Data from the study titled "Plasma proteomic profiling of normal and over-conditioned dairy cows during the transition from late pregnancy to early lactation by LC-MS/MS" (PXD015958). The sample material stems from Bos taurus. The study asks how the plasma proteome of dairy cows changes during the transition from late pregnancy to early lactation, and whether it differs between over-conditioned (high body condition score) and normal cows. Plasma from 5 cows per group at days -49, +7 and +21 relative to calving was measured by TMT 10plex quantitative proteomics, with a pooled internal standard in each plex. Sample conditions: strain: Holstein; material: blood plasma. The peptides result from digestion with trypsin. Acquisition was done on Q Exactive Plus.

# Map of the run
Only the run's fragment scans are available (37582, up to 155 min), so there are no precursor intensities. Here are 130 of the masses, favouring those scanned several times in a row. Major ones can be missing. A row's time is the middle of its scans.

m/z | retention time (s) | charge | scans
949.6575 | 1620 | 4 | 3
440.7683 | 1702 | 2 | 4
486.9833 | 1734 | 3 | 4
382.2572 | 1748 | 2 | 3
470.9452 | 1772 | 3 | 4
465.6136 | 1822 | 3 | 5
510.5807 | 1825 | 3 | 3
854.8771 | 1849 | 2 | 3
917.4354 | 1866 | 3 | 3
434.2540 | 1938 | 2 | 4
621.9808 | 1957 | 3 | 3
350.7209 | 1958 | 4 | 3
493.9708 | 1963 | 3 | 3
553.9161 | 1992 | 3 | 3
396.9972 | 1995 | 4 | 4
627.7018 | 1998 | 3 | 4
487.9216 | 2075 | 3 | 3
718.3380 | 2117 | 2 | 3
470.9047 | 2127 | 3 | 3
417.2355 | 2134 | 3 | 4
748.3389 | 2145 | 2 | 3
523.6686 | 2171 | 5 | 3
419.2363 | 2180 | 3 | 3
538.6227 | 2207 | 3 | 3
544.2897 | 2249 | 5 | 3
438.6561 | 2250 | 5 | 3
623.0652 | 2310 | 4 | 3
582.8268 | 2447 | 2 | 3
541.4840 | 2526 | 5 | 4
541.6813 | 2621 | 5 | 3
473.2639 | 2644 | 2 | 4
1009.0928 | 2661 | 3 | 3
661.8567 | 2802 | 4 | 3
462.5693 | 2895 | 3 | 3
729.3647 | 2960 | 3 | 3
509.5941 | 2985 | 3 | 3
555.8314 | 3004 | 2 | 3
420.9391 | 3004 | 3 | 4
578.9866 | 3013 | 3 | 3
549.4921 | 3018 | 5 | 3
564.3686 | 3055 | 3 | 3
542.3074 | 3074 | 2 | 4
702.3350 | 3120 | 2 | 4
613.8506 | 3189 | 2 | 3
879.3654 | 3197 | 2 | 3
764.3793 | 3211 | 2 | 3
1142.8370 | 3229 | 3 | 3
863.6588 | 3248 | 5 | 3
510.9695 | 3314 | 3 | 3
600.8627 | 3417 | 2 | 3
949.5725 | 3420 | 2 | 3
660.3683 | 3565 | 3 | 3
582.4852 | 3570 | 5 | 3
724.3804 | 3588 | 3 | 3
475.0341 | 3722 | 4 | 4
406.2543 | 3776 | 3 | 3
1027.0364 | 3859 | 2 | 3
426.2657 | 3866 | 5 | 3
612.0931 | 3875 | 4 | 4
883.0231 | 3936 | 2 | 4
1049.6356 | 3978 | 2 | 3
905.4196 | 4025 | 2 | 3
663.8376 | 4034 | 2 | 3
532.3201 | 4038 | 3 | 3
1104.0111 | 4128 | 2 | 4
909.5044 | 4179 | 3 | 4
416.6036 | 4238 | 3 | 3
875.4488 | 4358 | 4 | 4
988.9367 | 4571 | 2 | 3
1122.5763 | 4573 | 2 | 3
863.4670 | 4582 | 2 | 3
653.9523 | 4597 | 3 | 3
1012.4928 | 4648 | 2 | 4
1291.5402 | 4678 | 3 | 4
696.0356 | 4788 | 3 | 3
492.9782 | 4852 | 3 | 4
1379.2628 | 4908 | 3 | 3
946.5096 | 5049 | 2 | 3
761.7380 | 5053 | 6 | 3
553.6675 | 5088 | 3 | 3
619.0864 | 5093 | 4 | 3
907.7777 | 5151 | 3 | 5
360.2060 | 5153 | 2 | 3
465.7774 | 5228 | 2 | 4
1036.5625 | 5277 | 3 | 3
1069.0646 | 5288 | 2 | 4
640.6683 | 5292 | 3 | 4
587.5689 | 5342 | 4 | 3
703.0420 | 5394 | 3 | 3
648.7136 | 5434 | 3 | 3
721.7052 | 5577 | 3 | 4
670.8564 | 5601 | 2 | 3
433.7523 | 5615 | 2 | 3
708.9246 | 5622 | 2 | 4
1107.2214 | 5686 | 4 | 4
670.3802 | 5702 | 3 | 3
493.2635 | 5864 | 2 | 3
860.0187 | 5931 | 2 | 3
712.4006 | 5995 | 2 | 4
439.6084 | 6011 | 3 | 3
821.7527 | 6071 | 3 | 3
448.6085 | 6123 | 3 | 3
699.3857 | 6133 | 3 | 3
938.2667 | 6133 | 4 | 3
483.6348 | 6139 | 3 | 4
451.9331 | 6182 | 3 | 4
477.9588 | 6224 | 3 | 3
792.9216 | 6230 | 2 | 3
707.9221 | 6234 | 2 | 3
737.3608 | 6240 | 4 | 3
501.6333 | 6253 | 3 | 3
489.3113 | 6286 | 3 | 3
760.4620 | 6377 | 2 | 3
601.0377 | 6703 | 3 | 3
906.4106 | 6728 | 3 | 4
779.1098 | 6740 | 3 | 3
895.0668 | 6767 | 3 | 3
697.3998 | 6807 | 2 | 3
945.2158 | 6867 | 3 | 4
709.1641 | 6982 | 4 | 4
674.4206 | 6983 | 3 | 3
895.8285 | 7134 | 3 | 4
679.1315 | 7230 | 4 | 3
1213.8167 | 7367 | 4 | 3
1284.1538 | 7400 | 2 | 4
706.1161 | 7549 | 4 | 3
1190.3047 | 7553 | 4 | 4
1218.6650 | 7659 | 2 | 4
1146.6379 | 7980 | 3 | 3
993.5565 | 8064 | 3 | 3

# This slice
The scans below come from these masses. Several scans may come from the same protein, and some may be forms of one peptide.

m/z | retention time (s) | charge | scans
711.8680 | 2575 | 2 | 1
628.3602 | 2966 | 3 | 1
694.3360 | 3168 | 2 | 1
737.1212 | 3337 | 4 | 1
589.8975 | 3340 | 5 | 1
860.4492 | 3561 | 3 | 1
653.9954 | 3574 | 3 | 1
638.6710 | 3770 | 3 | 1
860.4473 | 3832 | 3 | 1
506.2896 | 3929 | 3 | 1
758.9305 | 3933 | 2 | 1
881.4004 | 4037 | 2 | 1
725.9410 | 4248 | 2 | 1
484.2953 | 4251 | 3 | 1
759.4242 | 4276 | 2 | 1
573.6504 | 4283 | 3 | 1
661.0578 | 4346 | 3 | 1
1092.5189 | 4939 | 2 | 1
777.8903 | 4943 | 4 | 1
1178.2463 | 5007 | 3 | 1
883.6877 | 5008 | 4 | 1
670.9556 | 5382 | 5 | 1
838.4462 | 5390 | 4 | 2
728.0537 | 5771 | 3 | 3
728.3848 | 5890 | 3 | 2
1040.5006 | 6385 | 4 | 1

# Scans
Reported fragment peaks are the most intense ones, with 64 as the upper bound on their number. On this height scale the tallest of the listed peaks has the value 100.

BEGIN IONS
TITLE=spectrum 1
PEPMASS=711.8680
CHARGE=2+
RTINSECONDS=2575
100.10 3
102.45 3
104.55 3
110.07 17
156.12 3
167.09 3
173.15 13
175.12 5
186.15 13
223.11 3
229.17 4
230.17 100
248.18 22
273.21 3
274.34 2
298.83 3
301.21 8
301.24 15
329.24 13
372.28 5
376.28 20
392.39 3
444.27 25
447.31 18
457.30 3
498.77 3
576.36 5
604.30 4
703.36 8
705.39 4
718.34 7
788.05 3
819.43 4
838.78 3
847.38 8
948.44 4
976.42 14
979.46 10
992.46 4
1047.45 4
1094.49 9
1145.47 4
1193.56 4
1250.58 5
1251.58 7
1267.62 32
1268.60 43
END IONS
Sequence: [TMT6plex]-VDC[Carbamidomethyl]NEEAK[TMT6plex] [very strong, 99%]
Source protein: Complement factor H (CFH, Q28085)
Ions assigned:
ion	m/z
y1	376.28
y2	447.31
y3	576.36
y4	705.39
y5	819.43
y6	979.46
y7	1094.49
b1	329.24
b2	444.27
b3	604.30
b4	718.34
b5	847.38
b6	976.42
b7	1047.45
a1	301.24
prec-NH3(2+)	703.36
whole tag	230.17

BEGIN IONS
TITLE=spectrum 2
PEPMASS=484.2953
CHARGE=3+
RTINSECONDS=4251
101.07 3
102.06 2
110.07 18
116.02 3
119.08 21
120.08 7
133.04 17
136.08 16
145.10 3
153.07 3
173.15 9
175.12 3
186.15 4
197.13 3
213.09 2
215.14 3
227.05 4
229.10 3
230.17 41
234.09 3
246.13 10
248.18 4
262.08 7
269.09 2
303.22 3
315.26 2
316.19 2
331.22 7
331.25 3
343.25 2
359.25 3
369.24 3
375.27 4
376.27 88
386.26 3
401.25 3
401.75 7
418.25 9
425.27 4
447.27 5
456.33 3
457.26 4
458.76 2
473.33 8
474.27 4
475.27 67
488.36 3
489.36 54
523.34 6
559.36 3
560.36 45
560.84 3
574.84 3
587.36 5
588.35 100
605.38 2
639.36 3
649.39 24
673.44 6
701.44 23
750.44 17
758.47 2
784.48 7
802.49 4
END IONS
Sequence: [TMT6plex]-TSGLITC[Carbamidomethyl]LK[TMT6plex] [very strong, 99%]
Source protein: Complement factor H (CFH, Q28085)
Ions assigned:
ion	m/z
y1	376.27
y2	489.36
y3	649.39
y4	750.44
b1	331.22
b2	418.25
b3	475.27
b4	588.35
b5	701.44
b6	802.49
y1-NH3	359.25
b3-H2O	457.26
b6-H2O	784.48
a1	303.22
a3	447.27
a4	560.36
a5	673.44
int(IT-H2O)	197.13
int(IT)	215.14
int(TC[Carbamidomethyl]-CO)	234.09
int(TC[Carbamidomethyl])	262.08
C(cam) immonium	133.04
whole tag	230.17

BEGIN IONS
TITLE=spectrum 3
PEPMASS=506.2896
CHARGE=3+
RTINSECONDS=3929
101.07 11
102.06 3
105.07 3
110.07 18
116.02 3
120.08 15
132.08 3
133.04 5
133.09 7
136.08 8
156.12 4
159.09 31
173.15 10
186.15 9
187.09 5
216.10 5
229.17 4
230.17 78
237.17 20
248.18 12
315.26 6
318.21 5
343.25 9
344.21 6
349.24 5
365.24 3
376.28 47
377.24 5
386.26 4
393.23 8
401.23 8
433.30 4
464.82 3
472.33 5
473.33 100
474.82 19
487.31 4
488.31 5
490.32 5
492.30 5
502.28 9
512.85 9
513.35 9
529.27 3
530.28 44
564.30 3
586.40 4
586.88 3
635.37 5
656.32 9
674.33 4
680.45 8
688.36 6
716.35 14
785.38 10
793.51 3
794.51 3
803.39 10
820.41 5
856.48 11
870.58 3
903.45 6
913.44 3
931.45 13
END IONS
Sequence: [TMT6plex]-NGEWSQLPK[TMT6plex] [very strong, 99%]
Source protein: Complement factor H (CFH, Q28085)
Ions assigned:
ion	m/z
y1	376.28
y2	473.33
y2(2+)	237.17
b1	344.21
b2	401.23
b3	530.28
b4	716.35
b5	803.39
b6	931.45
b5-H2O	785.38
b6-H2O	913.44
a3	502.28
a4	688.36
a6	903.45
int(SQ)	216.10
Q immonium	101.07
E immonium	102.06
W immonium	159.09
whole tag	230.17

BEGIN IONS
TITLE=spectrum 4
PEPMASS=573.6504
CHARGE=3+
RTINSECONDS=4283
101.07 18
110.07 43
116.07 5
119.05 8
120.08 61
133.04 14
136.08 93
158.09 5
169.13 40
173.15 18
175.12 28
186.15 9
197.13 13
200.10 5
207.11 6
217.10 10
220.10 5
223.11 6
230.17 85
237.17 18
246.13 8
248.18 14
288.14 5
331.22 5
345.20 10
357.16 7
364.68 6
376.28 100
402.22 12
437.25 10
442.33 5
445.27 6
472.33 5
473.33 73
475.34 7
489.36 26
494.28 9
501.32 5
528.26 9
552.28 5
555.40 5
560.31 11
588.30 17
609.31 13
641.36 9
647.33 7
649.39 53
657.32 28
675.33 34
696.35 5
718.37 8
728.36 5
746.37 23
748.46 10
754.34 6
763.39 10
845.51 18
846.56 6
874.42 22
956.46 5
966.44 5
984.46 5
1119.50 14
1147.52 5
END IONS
Sequence: [TMT6plex]-N[Deamidated]GWSAQPVC[Carbamidomethyl]IK[TMT6plex] [very strong, 99%]
Source protein: Complement factor H (CFH, Q28085)
Ions assigned:
ion	m/z
y1	376.28
y2	489.36
y3	649.39
y4	748.46
y5	845.51
b1	345.20
b2	402.22
b3	588.30
b4	675.33
b5	746.37
b6	874.42
b4-H2O	657.32
b5-H2O	728.36
a3	560.31
a4	647.33
a5	718.37
int(PVC[Carbamidomethyl])	357.16
Q immonium	101.07
C(cam) immonium	133.04
whole tag	230.17

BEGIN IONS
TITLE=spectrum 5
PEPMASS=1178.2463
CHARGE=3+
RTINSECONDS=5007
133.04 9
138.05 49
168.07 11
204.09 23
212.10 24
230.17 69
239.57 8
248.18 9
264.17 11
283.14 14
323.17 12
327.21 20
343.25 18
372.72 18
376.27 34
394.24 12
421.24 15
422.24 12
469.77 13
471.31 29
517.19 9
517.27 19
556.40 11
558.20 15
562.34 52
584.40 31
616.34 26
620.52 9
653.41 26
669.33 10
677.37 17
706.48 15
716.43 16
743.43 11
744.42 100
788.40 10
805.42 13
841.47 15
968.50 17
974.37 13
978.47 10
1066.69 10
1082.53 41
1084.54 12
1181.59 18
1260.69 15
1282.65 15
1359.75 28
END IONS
Sequence: [TMT6plex]-IQLC[Carbamidomethyl]PPPPQVPNAC[Carbamidomethyl]DMTTTVNYQDGEK[TMT6plex] at M+1 [moderate, 65%]; [TMT6plex]-IQLC[Carbamidomethyl]PPPPQVPN[Deamidated]AC[Carbamidomethyl]DMTTTVNYQDGEK[TMT6plex] [very weak, 35%]
A deamidated peptide is hard to tell from a heavier isotope of the unmodified one.
Source protein: Complement factor H (CFH, Q28085)
Ions assigned for the first candidate:
ion	m/z
y1	376.27
y3	562.34
y4	677.37
y5	805.42
y6	968.50
y7	1082.53
y8	1181.59
y9	1282.65
b1	343.25
b2	471.31
b3	584.40
b4	744.42
b5	841.47
b9	1260.69
b10	1359.75
y5-NH3	788.40
a3	556.40
a4	716.43
int(PN)	212.10
int(PNA)	283.14
int(PPQ)	323.17
int(PPQV)	422.24
int(PPPPQ)	517.27
int(PNAC[Carbamidomethyl]D)	558.20
int(PPPPQV)	616.34
C(cam) immonium	133.04
whole tag	230.17

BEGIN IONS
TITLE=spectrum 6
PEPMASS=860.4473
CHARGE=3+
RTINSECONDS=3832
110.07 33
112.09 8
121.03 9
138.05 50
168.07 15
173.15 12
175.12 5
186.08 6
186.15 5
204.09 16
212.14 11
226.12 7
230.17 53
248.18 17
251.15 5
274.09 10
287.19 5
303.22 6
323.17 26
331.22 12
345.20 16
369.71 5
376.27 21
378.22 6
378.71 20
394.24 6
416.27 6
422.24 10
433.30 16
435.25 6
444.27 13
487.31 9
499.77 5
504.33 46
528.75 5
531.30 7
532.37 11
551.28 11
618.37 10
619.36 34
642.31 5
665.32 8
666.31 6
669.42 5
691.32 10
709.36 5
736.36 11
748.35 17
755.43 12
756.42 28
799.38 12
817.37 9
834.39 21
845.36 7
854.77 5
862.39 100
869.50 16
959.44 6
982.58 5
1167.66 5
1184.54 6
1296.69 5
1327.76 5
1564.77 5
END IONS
Sequence: [TMT6plex]-DVSC[Carbamidomethyl]GNPPQVENAIIHN[Deamidated]QK[TMT6plex] [very strong, 99%]
Source protein: Complement factor H (CFH, Q28085)
Ions assigned:
ion	m/z
y1	376.27
y2	504.33
y3	619.36
y4	756.42
y4(2+)	378.71
y5	869.50
y5(2+)	435.25
y6	982.58
y8	1167.66
b1	345.20
b2	444.27
b3	531.30
b4	691.32
b5	748.35
b6	862.39
b7	959.44
b9	1184.54
y2-NH3	487.31
b6-NH3	845.36
a2	416.27
a6	834.39
prec-NH3(3+)	854.77
int(PQ)	226.12
int(IH)	251.15
int(PPQ)	323.17
int(PPQV)	422.24
int(PPQVE)	551.28
int(PPQVEN)	665.32
H immonium	110.07
whole tag	230.17

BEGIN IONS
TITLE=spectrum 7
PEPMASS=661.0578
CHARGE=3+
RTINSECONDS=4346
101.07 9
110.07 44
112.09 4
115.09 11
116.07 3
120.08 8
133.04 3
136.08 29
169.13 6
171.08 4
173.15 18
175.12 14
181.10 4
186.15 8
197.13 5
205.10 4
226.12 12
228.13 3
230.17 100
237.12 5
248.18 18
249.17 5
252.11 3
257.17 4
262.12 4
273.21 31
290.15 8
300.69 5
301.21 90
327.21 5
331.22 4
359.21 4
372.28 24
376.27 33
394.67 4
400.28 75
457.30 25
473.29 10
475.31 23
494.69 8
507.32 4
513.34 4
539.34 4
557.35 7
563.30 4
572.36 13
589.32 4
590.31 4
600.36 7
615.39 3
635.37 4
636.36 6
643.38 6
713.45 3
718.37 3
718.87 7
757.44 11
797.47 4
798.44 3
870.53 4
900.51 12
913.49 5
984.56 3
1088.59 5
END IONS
Sequence: [TMT6plex]-GLPPYIQNGVISHK[TMT6plex] [very strong, 99%]
Source protein: a variant or close relative of Complement factor H (CFH, Q28085)
Ions assigned:
ion	m/z
y1	376.27
y2	513.34
y2(2+)	257.17
y3	600.36
y3(2+)	300.69
y4	713.45
b2	400.28
b5	757.44
b6	870.53
a2	372.28
Q immonium	101.07
H immonium	110.07
Y immonium	136.08
whole tag	230.17

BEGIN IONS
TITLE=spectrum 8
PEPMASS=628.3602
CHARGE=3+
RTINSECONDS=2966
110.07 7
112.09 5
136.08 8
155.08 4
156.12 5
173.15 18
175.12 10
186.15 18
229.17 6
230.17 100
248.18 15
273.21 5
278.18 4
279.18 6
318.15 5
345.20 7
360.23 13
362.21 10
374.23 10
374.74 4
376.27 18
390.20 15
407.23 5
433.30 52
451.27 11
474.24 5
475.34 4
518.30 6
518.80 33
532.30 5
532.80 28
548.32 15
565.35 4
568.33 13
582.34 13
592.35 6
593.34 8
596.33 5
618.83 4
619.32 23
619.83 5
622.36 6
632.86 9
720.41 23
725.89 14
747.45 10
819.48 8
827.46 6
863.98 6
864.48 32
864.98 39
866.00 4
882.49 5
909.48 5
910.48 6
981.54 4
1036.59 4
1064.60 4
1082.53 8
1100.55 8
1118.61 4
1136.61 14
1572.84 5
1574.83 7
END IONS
Sequence: [TMT6plex]-C[Carbamidomethyl]K[TMT6plex]PGYVTADGK[TMT6plex] [very strong, 99%]
Source protein: Complement factor H (CFH, Q28085)
Ions assigned:
ion	m/z
y1	376.27
y2	433.30
y3	548.32
y5	720.41
y6	819.48
y9	1136.61
b1	390.20
b2	747.45
b2(2+)	374.23
b4(2+)	451.27
b5	1064.60
b5(2+)	532.80
b6(2+)	582.34
b7(2+)	632.86
b9(2+)	725.89
y9-H2O	1118.61
a1	362.21
a5	1036.59
prec-H2O(3+)	622.36
int(PGY)	318.15
Y immonium	136.08
whole tag	230.17

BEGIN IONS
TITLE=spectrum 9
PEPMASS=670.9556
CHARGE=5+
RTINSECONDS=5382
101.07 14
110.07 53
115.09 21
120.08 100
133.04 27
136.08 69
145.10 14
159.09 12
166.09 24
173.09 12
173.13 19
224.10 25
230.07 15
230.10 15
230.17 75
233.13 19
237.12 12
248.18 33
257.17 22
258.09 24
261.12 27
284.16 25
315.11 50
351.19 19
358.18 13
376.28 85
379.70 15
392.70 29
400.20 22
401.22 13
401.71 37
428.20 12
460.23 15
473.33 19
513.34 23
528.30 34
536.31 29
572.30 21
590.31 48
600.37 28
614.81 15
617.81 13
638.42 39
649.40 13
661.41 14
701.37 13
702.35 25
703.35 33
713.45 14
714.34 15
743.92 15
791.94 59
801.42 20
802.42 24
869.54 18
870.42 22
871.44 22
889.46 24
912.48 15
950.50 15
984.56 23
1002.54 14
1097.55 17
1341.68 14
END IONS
Compared with scan 7, this peptide measures about 1369.59 Da heavier. Shared peaks include scan 7's y1, y2, y2(2+), y3 and y4.
Sequence: [TMT6plex]-WSSPPQC[Carbamidomethyl]VGLPC[Carbamidomethyl]GLPPYIQN[Deamidated]GVISHK[TMT6plex] [strong, 90%]
Source protein: a variant or close relative of Complement factor H (CFH, Q28085)
Ions assigned:
ion	m/z
y1	376.28
y2	513.34
y2(2+)	257.17
y3	600.37
y4	713.45
y6	869.54
y7	984.56
y12(2+)	791.94
y12(3+)	528.30
b3	590.31
b6	912.48
b10	1341.68
b3-H2O	572.30
int(PC[Carbamidomethyl]G)	315.11
int(PPY)	358.18
int(GLPC[Carbamidomethyl])	428.20
int(PPYIQN[Deamidated])	714.34
Q immonium	101.07
H immonium	110.07
C(cam) immonium	133.04
Y immonium	136.08
W immonium	159.09
whole tag	230.17

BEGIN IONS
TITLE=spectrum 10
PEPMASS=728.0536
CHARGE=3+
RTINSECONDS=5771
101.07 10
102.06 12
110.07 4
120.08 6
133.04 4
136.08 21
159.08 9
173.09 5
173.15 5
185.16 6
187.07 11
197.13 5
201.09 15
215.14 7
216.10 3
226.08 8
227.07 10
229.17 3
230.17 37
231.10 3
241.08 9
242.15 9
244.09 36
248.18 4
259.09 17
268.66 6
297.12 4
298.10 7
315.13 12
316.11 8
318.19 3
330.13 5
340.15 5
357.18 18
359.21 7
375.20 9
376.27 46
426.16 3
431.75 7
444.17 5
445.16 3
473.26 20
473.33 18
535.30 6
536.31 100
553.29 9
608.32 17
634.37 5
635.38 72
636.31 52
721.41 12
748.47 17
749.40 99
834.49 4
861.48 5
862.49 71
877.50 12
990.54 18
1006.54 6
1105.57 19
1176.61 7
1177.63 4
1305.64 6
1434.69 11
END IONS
Sequence: [TMT6plex]-ENYLIQDAEEIVC[Carbamidomethyl]K[TMT6plex] [very strong, 99%]
Source protein: Complement factor H (CFH, Q28085)
Ions assigned:
ion	m/z
y1	376.27
y2	536.31
y2(2+)	268.66
y3	635.38
y3(2+)	318.19
y5	877.50
y6	1006.54
b1	359.21
b2	473.26
b4	749.40
b5	862.49
b6	990.54
b7	1105.57
b8	1176.61
b9	1305.64
b10	1434.69
a3	608.32
a4	721.41
a5	834.49
int(DA-CO)	159.08
int(AE-CO)	173.09
int(DA)	187.07
int(AE)	201.09
int(QD-CO)	216.10
int(EE-CO)	231.10
int(EE-H2O)	241.08
int(IQ)	242.15
int(QD)	244.09
int(EE)	259.09
int(DAE-H2O)	298.10
int(QDA)	315.13
int(DAE)	316.11
int(AEE)	330.13
int(IQD)	357.18
int(QDAE)	444.17
int(DAEE)	445.16
Q immonium	101.07
E immonium	102.06
C(cam) immonium	133.04
Y immonium	136.08
whole tag	230.17

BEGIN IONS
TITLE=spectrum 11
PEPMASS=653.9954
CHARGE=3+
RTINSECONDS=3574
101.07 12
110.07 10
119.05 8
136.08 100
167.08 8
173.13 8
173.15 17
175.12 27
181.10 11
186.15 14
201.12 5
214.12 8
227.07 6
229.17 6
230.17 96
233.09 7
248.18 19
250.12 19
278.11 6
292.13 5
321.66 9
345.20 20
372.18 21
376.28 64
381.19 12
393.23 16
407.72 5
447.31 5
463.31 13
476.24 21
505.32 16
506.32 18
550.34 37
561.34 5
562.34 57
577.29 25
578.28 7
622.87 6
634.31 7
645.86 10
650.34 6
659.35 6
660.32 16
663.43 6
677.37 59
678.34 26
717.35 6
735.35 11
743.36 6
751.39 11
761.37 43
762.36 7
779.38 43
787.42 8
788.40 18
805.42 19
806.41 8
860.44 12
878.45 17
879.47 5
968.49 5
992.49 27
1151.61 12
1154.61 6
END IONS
Sequence: [TMT6plex]-DMTTTVNYQDGEK[TMT6plex] [very strong, 99%]
Source protein: Complement factor H (CFH, Q28085)
Ions assigned:
ion	m/z
y1	376.28
y2	505.32
y3	562.34
y4	677.37
y5	805.42
y6	968.49
b1	345.20
b2	476.24
b3	577.29
b4	678.34
b5	779.38
b6	878.45
b7	992.49
y4-H2O	659.35
y5-H2O	787.42
y5-NH3	788.40
b4-H2O	660.32
b5-H2O	761.37
b6-H2O	860.44
a4	650.34
a5	751.39
int(TV-CO)	173.13
int(TV)	201.12
int(VN)	214.12
int(NY-CO)	250.12
int(NY)	278.11
int(YQ)	292.13
Q immonium	101.07
Y immonium	136.08
whole tag	230.17

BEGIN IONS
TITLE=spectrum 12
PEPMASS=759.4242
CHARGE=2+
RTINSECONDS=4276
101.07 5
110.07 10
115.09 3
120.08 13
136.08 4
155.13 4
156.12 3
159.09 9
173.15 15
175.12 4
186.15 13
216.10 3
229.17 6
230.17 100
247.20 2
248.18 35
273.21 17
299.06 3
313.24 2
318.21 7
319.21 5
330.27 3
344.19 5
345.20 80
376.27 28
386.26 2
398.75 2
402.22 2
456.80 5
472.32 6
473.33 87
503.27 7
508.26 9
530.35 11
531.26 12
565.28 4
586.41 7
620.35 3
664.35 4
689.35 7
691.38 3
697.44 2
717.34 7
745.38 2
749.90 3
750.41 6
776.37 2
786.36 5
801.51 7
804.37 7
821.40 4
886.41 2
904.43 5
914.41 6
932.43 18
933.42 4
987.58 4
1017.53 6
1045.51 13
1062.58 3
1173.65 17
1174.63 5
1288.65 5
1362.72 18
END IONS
Against scan 3, this peptide measures about 0.99 Da heavier. The peaks in common include scan 3's y1 and y2. Shifted by that mass: that scan's b1 to 345.20, b2 to 402.22, b3 to 531.26, b4 to 717.34, b5 to 804.37.
Sequence: [TMT6plex]-N[Deamidated]GEWSQLPK[TMT6plex] [very strong, 99%]
Source protein: Complement factor H (CFH, Q28085)
Ions assigned:
ion	m/z
y1	376.27
y2	473.33
y3	586.41
y5	801.51
y6	987.58
y8	1173.65
b1	345.20
b2	402.22
b3	531.26
b4	717.34
b5	804.37
b6	932.43
b7	1045.51
y4-NH3	697.44
b5-H2O	786.36
b6-H2O	914.41
a3	503.27
a4	689.35
a5	776.37
a6	904.43
prec-H2O(2+)	750.41
int(SQ)	216.10
Q immonium	101.07
W immonium	159.09
whole tag	230.17

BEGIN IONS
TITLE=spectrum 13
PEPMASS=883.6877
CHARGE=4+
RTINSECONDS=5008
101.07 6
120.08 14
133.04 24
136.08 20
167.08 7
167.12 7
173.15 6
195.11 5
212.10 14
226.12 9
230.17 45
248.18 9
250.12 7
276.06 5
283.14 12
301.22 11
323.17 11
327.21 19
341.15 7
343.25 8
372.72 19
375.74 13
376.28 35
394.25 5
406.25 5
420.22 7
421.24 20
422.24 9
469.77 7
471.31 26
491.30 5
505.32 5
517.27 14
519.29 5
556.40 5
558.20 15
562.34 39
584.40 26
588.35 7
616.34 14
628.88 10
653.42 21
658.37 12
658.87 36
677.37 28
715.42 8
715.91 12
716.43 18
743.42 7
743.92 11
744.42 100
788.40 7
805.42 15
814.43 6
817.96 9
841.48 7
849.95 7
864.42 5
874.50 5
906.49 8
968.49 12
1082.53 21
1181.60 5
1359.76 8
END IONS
Against scan 11, this peptide measures about 1571.76 Da heavier. The peaks in common include scan 11's y1, y2, y3, y4, y5 and y6.
Sequence: [TMT6plex]-IQLC[Carbamidomethyl]PPPPQVPNAC[Carbamidomethyl]DMTTTVNYQDGEK[TMT6plex] [very strong, 99%]
Source protein: Complement factor H (CFH, Q28085)
Ions assigned:
ion	m/z
y1	376.28
y2	505.32
y3	562.34
y4	677.37
y5	805.42
y6	968.49
y7	1082.53
y8	1181.60
b1	343.25
b2	471.31
b3	584.40
b4	744.42
b5	841.48
b10	1359.76
y5-NH3	788.40
a3	556.40
a4	716.43
int(PP-CO)	167.12
int(PP)	195.11
int(PN)	212.10
int(PQ)	226.12
int(C[Carbamidomethyl]D)	276.06
int(PNA)	283.14
int(PPQ)	323.17
int(PPPQ)	420.22
int(PPQV)	422.24
int(PPPPQ)	517.27
int(PPPQV)	519.29
int(PNAC[Carbamidomethyl]D)	558.20
int(PPPPQV)	616.34
Q immonium	101.07
C(cam) immonium	133.04
Y immonium	136.08
whole tag	230.17

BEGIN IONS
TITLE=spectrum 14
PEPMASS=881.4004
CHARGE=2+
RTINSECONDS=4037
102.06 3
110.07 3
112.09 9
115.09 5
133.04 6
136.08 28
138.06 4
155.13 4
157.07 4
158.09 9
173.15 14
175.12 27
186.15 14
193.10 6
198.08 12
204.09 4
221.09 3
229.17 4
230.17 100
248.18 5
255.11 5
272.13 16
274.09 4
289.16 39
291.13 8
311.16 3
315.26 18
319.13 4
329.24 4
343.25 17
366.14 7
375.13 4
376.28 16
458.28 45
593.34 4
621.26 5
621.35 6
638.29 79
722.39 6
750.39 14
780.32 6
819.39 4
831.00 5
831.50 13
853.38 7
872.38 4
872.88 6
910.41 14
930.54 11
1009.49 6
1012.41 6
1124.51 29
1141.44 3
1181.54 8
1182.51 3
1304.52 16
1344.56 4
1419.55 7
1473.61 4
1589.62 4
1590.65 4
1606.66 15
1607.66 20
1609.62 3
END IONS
Sequence: [TMT6plex]-LDYEC[Carbamidomethyl]VDGYENR [very strong, 99%]
Source protein: Complement factor H (CFH, Q28085)
Ions assigned:
ion	m/z
y1	175.12
y2	289.16
y5	638.29
y8	1012.41
y9	1141.44
y10	1304.52
y11	1419.55
b1	343.25
b2	458.28
b3	621.35
b4	750.39
b5	910.41
b6	1009.49
b7	1124.51
b8	1181.54
y1-NH3	158.09
y2-NH3	272.13
y5-NH3	621.26
a1	315.26
a3	593.34
a4	722.39
prec-NH3(2+)	872.88
int(GY-CO)	193.10
int(GY)	221.09
E immonium	102.06
R-NH3 immonium	112.09
C(cam) immonium	133.04
Y immonium	136.08
whole tag	230.17

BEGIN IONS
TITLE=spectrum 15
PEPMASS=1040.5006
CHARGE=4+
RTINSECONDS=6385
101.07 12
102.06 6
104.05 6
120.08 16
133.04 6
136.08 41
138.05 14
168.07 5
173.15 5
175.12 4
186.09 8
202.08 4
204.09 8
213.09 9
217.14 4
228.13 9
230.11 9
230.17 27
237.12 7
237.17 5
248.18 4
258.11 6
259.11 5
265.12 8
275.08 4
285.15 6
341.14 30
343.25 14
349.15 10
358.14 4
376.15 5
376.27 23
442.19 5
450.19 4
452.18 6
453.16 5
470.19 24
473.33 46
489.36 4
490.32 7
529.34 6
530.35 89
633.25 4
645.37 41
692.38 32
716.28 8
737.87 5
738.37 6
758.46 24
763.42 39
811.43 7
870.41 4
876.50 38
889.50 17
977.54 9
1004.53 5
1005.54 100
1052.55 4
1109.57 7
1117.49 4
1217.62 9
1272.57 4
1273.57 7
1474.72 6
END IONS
Sequence: [TMT6plex]-IFSDALEPDQEYTYGQVVQFEC[Carbamidomethyl]NSGYMLDGPK[TMT6plex] [very strong, 99%]
Source protein: Complement factor H (CFH, Q28085)
Ions assigned:
ion	m/z
y1	376.27
y2	473.33
y2(2+)	237.17
y3	530.35
y4	645.37
y5	758.46
y6	889.50
y8	1109.57
b1	343.25
b2	490.32
b4	692.38
b5	763.42
b6	876.50
b7	1005.54
b9	1217.62
b11	1474.72
int(GQ)	186.09
int(NS)	202.08
int(PD)	213.09
int(QV)	228.13
int(QE-CO)	230.11
int(YT-CO)	237.12
int(QE)	258.11
int(YT)	265.12
int(C[Carbamidomethyl]N)	275.08
int(GQV)	285.15
int(PDQ)	341.14
int(YGQ)	349.15
int(TYGQ)	450.19
int(EPDQ)	470.19
int(PDQEY)	633.25
Q immonium	101.07
E immonium	102.06
M immonium	104.05
F immonium	120.08
C(cam) immonium	133.04
Y immonium	136.08
whole tag	230.17

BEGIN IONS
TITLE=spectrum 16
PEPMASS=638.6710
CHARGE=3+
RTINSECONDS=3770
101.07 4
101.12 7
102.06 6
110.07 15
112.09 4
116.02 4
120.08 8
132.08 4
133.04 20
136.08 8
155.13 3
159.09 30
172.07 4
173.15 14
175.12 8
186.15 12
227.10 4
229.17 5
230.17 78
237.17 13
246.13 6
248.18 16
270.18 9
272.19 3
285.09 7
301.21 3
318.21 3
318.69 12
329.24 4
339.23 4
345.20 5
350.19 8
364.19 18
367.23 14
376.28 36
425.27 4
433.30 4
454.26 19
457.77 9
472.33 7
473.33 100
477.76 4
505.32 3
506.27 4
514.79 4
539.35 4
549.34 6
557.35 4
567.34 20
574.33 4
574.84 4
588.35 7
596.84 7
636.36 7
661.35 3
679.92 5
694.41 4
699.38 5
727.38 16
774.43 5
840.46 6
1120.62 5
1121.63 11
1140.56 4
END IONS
Sequence: [TMT6plex]-HSIC[Carbamidomethyl]INGEWDPK[TMT6plex] [very strong, 99%]
Source protein: Complement factor H (CFH, Q28085)
Ions assigned:
ion	m/z
y1	376.28
y2	473.33
y2(2+)	237.17
y3	588.35
y4	774.43
b1	367.23
b2	454.26
b3	567.34
b4	727.38
b4(2+)	364.19
b5	840.46
b6(2+)	477.76
b7(2+)	506.27
b8	1140.56
b3-H2O	549.34
a1	339.23
a3	539.35
a4	699.38
int(NG)	172.07
E immonium	102.06
H immonium	110.07
C(cam) immonium	133.04
W immonium	159.09
whole tag	230.17

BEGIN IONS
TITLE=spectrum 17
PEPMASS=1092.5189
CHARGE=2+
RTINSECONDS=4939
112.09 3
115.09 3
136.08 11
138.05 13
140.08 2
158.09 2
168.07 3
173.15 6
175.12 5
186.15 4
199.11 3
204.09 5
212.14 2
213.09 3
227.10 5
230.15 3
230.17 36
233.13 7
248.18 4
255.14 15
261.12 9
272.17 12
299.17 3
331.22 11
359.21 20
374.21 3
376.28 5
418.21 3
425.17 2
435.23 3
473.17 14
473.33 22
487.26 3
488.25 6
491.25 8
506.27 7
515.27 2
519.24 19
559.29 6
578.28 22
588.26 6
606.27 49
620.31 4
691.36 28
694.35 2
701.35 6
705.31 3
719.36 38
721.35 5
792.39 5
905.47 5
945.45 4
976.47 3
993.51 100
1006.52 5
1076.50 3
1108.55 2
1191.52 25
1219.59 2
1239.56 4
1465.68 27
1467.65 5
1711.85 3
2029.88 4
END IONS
Sequence: [TMT6plex]-EC[Carbamidomethyl]SIPEMDPYLNAYPR [very strong, 99%]
Source protein: Complement factor H (CFH, Q28085)
Ions assigned:
ion	m/z
y1	175.12
y2	272.17
y3	435.23
y4	506.27
y5	620.31
y8	993.51
y9	1108.55
y12	1465.68
b1	359.21
b2	519.24
b3	606.27
b4	719.36
b6	945.45
b7	1076.50
b8	1191.52
y1-NH3	158.09
y2-NH3	255.14
y3-NH3	418.21
b3-H2O	588.26
b4-H2O	701.35
a1	331.22
a2	491.25
a3	578.28
a4	691.36
int(PE-CO)	199.11
int(DP)	213.09
int(PE)	227.10
int(PY-CO)	233.13
int(PY)	261.12
int(LNA)	299.17
int(PYL)	374.21
int(PEMD)	473.17
int(PYLN)	488.25
int(PYLNA)	559.29
R-NH3 immonium	112.09
Y immonium	136.08
whole tag	230.17

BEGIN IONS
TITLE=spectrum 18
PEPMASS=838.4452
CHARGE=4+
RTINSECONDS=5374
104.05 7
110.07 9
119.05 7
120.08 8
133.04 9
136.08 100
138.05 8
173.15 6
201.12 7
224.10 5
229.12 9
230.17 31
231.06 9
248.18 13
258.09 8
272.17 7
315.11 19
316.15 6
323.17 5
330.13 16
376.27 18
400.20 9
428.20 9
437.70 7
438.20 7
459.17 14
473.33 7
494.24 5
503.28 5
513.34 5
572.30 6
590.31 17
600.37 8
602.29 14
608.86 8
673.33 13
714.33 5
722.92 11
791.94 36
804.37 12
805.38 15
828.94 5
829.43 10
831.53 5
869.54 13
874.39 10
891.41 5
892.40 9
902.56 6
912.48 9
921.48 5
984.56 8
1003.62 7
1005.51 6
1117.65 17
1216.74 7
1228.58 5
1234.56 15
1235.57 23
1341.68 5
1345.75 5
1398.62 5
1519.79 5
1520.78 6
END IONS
Same neutral mass as scan 9, at another charge and at about the same time. The peaks in common include scan 9's b6, b10, y1, y2, y3, y6, y7 and y12(2+).
Sequence: [TMT6plex]-WSSPPQC[Carbamidomethyl]VGLPC[Carbamidomethyl]GLPPYIQN[Deamidated]GVISHK[TMT6plex] [strong, 90%]
Source protein: a variant or close relative of Complement factor H (CFH, Q28085)
Ions assigned:
ion	m/z
y1	376.27
y2	513.34
y3	600.37
y6	869.54
y7	984.56
y12(2+)	791.94
b2	503.28
b3	590.31
b6	912.48
b9	1228.58
b10	1341.68
b3-H2O	572.30
int(PC[Carbamidomethyl]G)	315.11
int(PPQ)	323.17
int(GLPC[Carbamidomethyl])	428.20
H immonium	110.07
C(cam) immonium	133.04
Y immonium	136.08
whole tag	230.17

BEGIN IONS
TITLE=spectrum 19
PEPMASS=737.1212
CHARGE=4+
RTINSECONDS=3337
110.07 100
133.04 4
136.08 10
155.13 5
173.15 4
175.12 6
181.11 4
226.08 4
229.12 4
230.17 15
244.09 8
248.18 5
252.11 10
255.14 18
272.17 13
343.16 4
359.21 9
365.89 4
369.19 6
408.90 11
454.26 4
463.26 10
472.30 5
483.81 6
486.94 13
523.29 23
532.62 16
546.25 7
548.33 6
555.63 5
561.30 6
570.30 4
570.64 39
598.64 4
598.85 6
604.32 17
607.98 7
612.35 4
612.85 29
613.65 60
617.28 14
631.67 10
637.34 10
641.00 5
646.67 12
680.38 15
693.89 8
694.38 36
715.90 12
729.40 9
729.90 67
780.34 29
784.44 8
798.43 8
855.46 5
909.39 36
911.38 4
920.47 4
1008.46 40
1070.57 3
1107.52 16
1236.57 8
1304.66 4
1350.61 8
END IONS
Sequence: [TMT6plex]-EIHK[TMT6plex]EEYAHNEVVEYAC[Carbamidomethyl]NPR [very strong, 99%]
Source protein: Complement factor H (CFH, Q28085)
Ions assigned:
ion	m/z
y1	175.12
y2	272.17
y4	546.25
y5	617.28
y6	780.34
y7	909.39
y8	1008.46
y9	1107.52
y10	1236.57
y11	1350.61
b1	359.21
b2	472.30
b4(2+)	483.81
b5(2+)	548.33
b5(3+)	365.89
b6(2+)	612.85
b6(3+)	408.90
b7(2+)	694.38
b7(3+)	463.26
b8(2+)	729.90
b8(3+)	486.94
b9(2+)	798.43
b9(3+)	532.62
b10(2+)	855.46
b10(3+)	570.64
b11(3+)	613.65
b12(3+)	646.67
y2-NH3	255.14
y3-NH3	369.19
int(NE-H2O)	226.08
int(EV)	229.12
int(NE)	244.09
int(HN)	252.11
int(NEV)	343.16
H immonium	110.07
C(cam) immonium	133.04
Y immonium	136.08
whole tag	230.17

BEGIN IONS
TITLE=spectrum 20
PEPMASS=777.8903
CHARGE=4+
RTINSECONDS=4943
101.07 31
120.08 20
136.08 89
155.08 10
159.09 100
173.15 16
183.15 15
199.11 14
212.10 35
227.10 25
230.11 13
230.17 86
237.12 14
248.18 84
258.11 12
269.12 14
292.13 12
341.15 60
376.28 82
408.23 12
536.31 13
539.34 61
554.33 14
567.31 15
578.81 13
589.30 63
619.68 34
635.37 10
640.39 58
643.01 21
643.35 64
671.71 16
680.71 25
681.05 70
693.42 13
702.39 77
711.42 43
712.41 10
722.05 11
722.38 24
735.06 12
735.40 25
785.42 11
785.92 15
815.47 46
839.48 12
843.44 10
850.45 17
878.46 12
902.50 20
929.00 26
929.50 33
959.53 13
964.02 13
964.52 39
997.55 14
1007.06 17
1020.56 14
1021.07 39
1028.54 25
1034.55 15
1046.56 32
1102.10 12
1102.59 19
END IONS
Sequence: [TMT6plex]-ETEILSGSWTEQTYQEGTQATYK[TMT6plex] [very strong, 99%]
Source protein: Complement factor H (CFH, Q28085)
Ions assigned:
ion	m/z
y1	376.28
y2	539.34
y3	640.39
y4	711.42
y5	839.48
y7	997.55
b3	589.30
b4	702.39
b5	815.47
b6	902.50
b7	959.53
b8	1046.56
y4-H2O	693.42
b8-H2O	1028.54
Q immonium	101.07
Y immonium	136.08
W immonium	159.09
whole tag	230.17

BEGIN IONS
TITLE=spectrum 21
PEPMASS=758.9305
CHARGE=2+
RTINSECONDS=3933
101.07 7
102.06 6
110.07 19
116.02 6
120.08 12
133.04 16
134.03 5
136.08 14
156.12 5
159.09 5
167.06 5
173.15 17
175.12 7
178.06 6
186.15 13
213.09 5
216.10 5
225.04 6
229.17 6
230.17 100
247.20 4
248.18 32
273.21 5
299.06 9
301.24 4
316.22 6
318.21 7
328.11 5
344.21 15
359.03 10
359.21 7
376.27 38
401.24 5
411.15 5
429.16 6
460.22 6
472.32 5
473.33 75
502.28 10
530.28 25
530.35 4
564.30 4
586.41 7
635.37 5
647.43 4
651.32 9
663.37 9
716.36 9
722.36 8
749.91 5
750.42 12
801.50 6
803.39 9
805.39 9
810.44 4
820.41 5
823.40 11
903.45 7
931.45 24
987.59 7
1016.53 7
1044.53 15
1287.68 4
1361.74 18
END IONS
Same neutral mass as scan 3, at another charge and at about the same time. Shared peaks include that scan's b1, b2, b3, b4, b5, b6, y1 and y2.
Sequence: [TMT6plex]-NGEWSQLPK[TMT6plex] [very strong, 99%]
Source protein: Complement factor H (CFH, Q28085)
Ions assigned:
ion	m/z
y1	376.27
y2	473.33
y3	586.41
y5	801.50
y6	987.59
b1	344.21
b2	401.24
b3	530.28
b4	716.36
b5	803.39
b6	931.45
b7	1044.53
a1	316.22
a3	502.28
a6	903.45
prec-NH3(2+)	750.42
Q immonium	101.07
E immonium	102.06
W immonium	159.09
whole tag	230.17

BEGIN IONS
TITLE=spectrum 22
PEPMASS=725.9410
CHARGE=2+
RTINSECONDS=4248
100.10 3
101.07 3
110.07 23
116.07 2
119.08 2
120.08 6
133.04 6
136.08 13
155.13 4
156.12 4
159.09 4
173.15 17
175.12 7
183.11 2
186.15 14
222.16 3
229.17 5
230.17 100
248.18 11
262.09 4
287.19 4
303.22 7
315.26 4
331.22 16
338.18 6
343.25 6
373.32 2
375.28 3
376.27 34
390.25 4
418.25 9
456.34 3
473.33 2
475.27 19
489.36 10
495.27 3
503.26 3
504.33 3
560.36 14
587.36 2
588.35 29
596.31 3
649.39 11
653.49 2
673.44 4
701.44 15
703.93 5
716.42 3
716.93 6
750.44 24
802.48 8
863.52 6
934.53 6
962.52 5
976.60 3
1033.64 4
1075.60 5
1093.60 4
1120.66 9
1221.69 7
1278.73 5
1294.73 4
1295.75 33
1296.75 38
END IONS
Same neutral mass as scan 2, in a different charge state and at about the same time. The peaks in common include scan 2's b3, b4, b5, b6, y1, y2, y3 and y4.
Sequence: [TMT6plex]-TSGLITC[Carbamidomethyl]LK[TMT6plex] [very strong, 99%]
Source protein: Complement factor H (CFH, Q28085)
Ions assigned:
ion	m/z
y1	376.27
y2	489.36
y3	649.39
y4	750.44
y5	863.52
y6	976.60
y7	1033.64
y8	1120.66
b1	331.22
b2	418.25
b3	475.27
b4	588.35
b5	701.44
b6	802.48
b7	962.52
b8	1075.60
a1	303.22
a2	390.25
a4	560.36
a5	673.44
a7	934.53
prec-H2O(2+)	716.93
C(cam) immonium	133.04
whole tag	230.17

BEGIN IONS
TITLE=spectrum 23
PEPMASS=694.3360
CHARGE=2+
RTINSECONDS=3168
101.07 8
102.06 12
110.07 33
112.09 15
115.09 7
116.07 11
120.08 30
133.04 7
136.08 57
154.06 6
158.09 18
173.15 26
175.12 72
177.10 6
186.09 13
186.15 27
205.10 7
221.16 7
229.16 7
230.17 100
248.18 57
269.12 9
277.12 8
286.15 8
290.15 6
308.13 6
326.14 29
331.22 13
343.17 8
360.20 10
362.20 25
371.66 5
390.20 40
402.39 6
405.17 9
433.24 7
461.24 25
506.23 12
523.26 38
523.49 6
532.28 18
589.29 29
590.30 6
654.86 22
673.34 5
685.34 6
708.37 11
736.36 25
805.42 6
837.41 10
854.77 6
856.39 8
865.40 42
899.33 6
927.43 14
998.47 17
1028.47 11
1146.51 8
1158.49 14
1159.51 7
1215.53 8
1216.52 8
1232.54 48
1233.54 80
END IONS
Sequence: [TMT6plex]-C[Carbamidomethyl]AAGFEYGQR [very strong, 99%]
Source protein: Complement factor H (CFH, Q28085)
Ions assigned:
ion	m/z
y1	175.12
y3	360.20
y4	523.26
y7	856.39
y8	927.43
y9	998.47
b1	390.20
b2	461.24
b3	532.28
b4	589.29
b5	736.36
b6	865.40
b7	1028.47
y1-NH3	158.09
y2-NH3	286.15
y3-NH3	343.17
y4-NH3	506.23
a1	362.20
a2	433.24
a5	708.37
a6	837.41
int(GF-CO)	177.10
int(GQ)	186.09
int(GF)	205.10
int(FE)	277.12
int(AGFE)	405.17
Q immonium	101.07
E immonium	102.06
R-NH3 immonium	112.09
F immonium	120.08
C(cam) immonium	133.04
Y immonium	136.08
whole tag	230.17

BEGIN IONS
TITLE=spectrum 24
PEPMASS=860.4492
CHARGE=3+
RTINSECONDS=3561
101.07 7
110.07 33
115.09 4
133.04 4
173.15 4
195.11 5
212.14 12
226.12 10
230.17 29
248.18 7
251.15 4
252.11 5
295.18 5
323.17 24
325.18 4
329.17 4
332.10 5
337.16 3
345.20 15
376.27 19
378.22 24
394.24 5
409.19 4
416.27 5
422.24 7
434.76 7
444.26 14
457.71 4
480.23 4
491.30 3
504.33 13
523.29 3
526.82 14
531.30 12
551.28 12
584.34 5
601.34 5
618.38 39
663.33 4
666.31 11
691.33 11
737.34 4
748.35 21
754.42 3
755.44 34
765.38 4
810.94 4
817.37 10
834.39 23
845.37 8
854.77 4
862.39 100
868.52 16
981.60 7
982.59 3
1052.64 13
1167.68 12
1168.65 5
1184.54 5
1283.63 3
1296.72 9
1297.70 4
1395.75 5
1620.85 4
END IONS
Same precursor as scan 6, but 5 min earlier. A modification may sit on another residue here, which would move the fragments between the two sites. The peaks in common include that scan's b2, b3, b4, b5, b6, b9, y1 and y2.
Sequence: [TMT6plex]-DVSC[Carbamidomethyl]GNPPQVEN[Deamidated]AIIHNQK[TMT6plex] [very strong, 99%]
Source protein: Complement factor H (CFH, Q28085)
Ions assigned:
ion	m/z
y1	376.27
y2	504.33
y3	618.38
y4	755.44
y4(2+)	378.22
y5	868.52
y5(2+)	434.76
y6	981.60
y6(2+)	491.30
y7	1052.64
y7(2+)	526.82
y8(2+)	584.34
y12(2+)	810.94
b1	345.20
b2	444.26
b3	531.30
b4	691.33
b5	748.35
b6	862.39
b9	1184.54
b10	1283.63
b6-NH3	845.37
a2	416.27
a4	663.33
a6	834.39
prec-NH3(3+)	854.77
int(PP)	195.11
int(PQ)	226.12
int(IH)	251.15
int(HN)	252.11
int(PPQ)	323.17
int(PQV)	325.18
int(C[Carbamidomethyl]GN)	332.10
int(PPQV)	422.24
int(PPQVE)	551.28
int(PPQVEN[Deamidated])	666.31
Q immonium	101.07
H immonium	110.07
C(cam) immonium	133.04
whole tag	230.17

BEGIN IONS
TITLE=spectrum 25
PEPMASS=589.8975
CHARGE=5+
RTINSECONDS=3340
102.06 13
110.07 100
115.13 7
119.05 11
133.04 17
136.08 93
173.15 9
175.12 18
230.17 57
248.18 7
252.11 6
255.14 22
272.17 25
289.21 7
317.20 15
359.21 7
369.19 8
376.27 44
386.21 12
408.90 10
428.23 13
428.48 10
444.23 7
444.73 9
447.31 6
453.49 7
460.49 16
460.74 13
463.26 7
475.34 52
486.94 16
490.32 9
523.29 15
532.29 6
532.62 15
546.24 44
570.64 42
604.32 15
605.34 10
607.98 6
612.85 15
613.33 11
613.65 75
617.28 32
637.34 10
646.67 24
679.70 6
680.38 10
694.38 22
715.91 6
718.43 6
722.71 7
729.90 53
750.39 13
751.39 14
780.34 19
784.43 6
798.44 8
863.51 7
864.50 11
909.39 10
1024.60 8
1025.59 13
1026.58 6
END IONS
The same neutral mass as scan 19, in a different charge state and at about the same time. Shared peaks include scan 19's b11(3+), b12(3+), y1, y2, y4, y5, y6 and y7.
Sequence: [TMT6plex]-EIHK[TMT6plex]EEYAHNEVVEYAC[Carbamidomethyl]NPR [very strong, 99%]
Source protein: Complement factor H (CFH, Q28085)
Ions assigned:
ion	m/z
y1	175.12
y2	272.17
y3	386.21
y4	546.24
y5	617.28
y6	780.34
y7	909.39
b1	359.21
b6(2+)	612.85
b6(3+)	408.90
b7(2+)	694.38
b7(3+)	463.26
b8(2+)	729.90
b8(3+)	486.94
b9(2+)	798.44
b9(3+)	532.62
b10(3+)	570.64
b11(3+)	613.65
b12(3+)	646.67
b13(3+)	679.70
b14(3+)	722.71
y2-NH3	255.14
y3-NH3	369.19
int(HN)	252.11
E immonium	102.06
H immonium	110.07
C(cam) immonium	133.04
Y immonium	136.08
whole tag	230.17

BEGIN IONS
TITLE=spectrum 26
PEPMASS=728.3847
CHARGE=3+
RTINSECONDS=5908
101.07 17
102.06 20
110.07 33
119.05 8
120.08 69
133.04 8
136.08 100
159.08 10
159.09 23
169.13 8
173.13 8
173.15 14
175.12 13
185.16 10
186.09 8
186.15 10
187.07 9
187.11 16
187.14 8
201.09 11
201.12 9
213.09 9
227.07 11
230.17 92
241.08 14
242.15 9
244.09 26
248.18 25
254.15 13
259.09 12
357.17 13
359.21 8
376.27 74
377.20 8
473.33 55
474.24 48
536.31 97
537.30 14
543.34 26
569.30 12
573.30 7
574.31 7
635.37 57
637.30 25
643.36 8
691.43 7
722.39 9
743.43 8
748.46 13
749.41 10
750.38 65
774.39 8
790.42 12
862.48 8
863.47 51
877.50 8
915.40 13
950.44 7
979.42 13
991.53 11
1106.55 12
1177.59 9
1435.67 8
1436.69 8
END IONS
Compared with scan 10, the neutral mass is about 0.99 Da heavier. Recurring here: scan 10's b1, y1, y2, y3 and y5. Moved by the same mass: scan 10's b2 to 474.24, b4 to 750.38, b5 to 863.47, b6 to 991.53, b7 to 1106.55.
Sequence: [TMT6plex]-EN[Deamidated]YLIQDAEEIVC[Carbamidomethyl]K[TMT6plex] [very strong, 99%]
Source protein: Complement factor H (CFH, Q28085)
Ions assigned:
ion	m/z
y1	376.27
y2	536.31
y3	635.37
y4	748.46
y5	877.50
b1	359.21
b2	474.24
b3	637.30
b4	750.38
b5	863.47
b6	991.53
b7	1106.55
b8	1177.59
b10	1435.67
a4	722.39
int(DA-CO)	159.08
int(DA)	187.07
int(AE)	201.09
int(EE-H2O)	241.08
int(IQ)	242.15
int(QD)	244.09
int(EE)	259.09
int(IQD)	357.17
Q immonium	101.07
E immonium	102.06
C(cam) immonium	133.04
Y immonium	136.08
whole tag	230.17

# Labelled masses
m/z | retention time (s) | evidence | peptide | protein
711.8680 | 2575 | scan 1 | [TMT6plex]-VDC[Carbamidomethyl]NEEAK[TMT6plex] | CFH
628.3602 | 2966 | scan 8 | [TMT6plex]-C[Carbamidomethyl]K[TMT6plex]PGYVTADGK[TMT6plex] | CFH
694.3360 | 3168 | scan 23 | [TMT6plex]-C[Carbamidomethyl]AAGFEYGQR | CFH
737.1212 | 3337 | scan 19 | [TMT6plex]-EIHK[TMT6plex]EEYAHNEVVEYAC[Carbamidomethyl]NPR | CFH
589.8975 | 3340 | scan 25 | [TMT6plex]-EIHK[TMT6plex]EEYAHNEVVEYAC[Carbamidomethyl]NPR | CFH
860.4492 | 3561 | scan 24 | [TMT6plex]-DVSC[Carbamidomethyl]GNPPQVEN[Deamidated]AIIHNQK[TMT6plex] | CFH
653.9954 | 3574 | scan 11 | [TMT6plex]-DMTTTVNYQDGEK[TMT6plex] | CFH
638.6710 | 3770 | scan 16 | [TMT6plex]-HSIC[Carbamidomethyl]INGEWDPK[TMT6plex] | CFH
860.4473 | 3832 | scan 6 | [TMT6plex]-DVSC[Carbamidomethyl]GNPPQVENAIIHN[Deamidated]QK[TMT6plex] | CFH
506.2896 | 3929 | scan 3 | [TMT6plex]-NGEWSQLPK[TMT6plex] | CFH
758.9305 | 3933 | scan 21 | [TMT6plex]-NGEWSQLPK[TMT6plex] | CFH
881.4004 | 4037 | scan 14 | [TMT6plex]-LDYEC[Carbamidomethyl]VDGYENR | CFH
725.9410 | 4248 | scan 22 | [TMT6plex]-TSGLITC[Carbamidomethyl]LK[TMT6plex] | CFH
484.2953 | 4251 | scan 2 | [TMT6plex]-TSGLITC[Carbamidomethyl]LK[TMT6plex] | CFH
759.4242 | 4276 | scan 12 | [TMT6plex]-N[Deamidated]GEWSQLPK[TMT6plex] | CFH
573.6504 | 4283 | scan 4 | [TMT6plex]-N[Deamidated]GWSAQPVC[Carbamidomethyl]IK[TMT6plex] | CFH
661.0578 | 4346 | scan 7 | [TMT6plex]-GLPPYIQNGVISHK[TMT6plex] | a variant or close relative of CFH
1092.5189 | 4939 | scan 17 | [TMT6plex]-EC[Carbamidomethyl]SIPEMDPYLNAYPR | CFH
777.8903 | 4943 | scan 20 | [TMT6plex]-ETEILSGSWTEQTYQEGTQATYK[TMT6plex] | CFH
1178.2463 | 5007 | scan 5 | [TMT6plex]-IQLC[Carbamidomethyl]PPPPQVPNAC[Carbamidomethyl]DMTTTVNYQDGEK[TMT6plex] at M+1 (uncertain) | CFH
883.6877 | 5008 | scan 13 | [TMT6plex]-IQLC[Carbamidomethyl]PPPPQVPNAC[Carbamidomethyl]DMTTTVNYQDGEK[TMT6plex] | CFH
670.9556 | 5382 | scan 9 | [TMT6plex]-WSSPPQC[Carbamidomethyl]VGLPC[Carbamidomethyl]GLPPYIQN[Deamidated]GVISHK[TMT6plex] | a variant or close relative of CFH
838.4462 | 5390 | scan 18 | [TMT6plex]-WSSPPQC[Carbamidomethyl]VGLPC[Carbamidomethyl]GLPPYIQN[Deamidated]GVISHK[TMT6plex] | a variant or close relative of CFH
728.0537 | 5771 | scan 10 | [TMT6plex]-ENYLIQDAEEIVC[Carbamidomethyl]K[TMT6plex] | CFH
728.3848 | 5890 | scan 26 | [TMT6plex]-EN[Deamidated]YLIQDAEEIVC[Carbamidomethyl]K[TMT6plex] | CFH
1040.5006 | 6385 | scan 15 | [TMT6plex]-IFSDALEPDQEYTYGQVVQFEC[Carbamidomethyl]NSGYMLDGPK[TMT6plex] | CFH

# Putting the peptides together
- Scans 1, 2, 3, 4, 5, 6, 7, 8, 9, 10, 11, 12, 13, 14, 15, 16, 17, 18, 19, 20, 21, 22, 23, 24, 25 and 26: 18 peptides of Complement factor H (CFH, Q28085) or of its close relatives.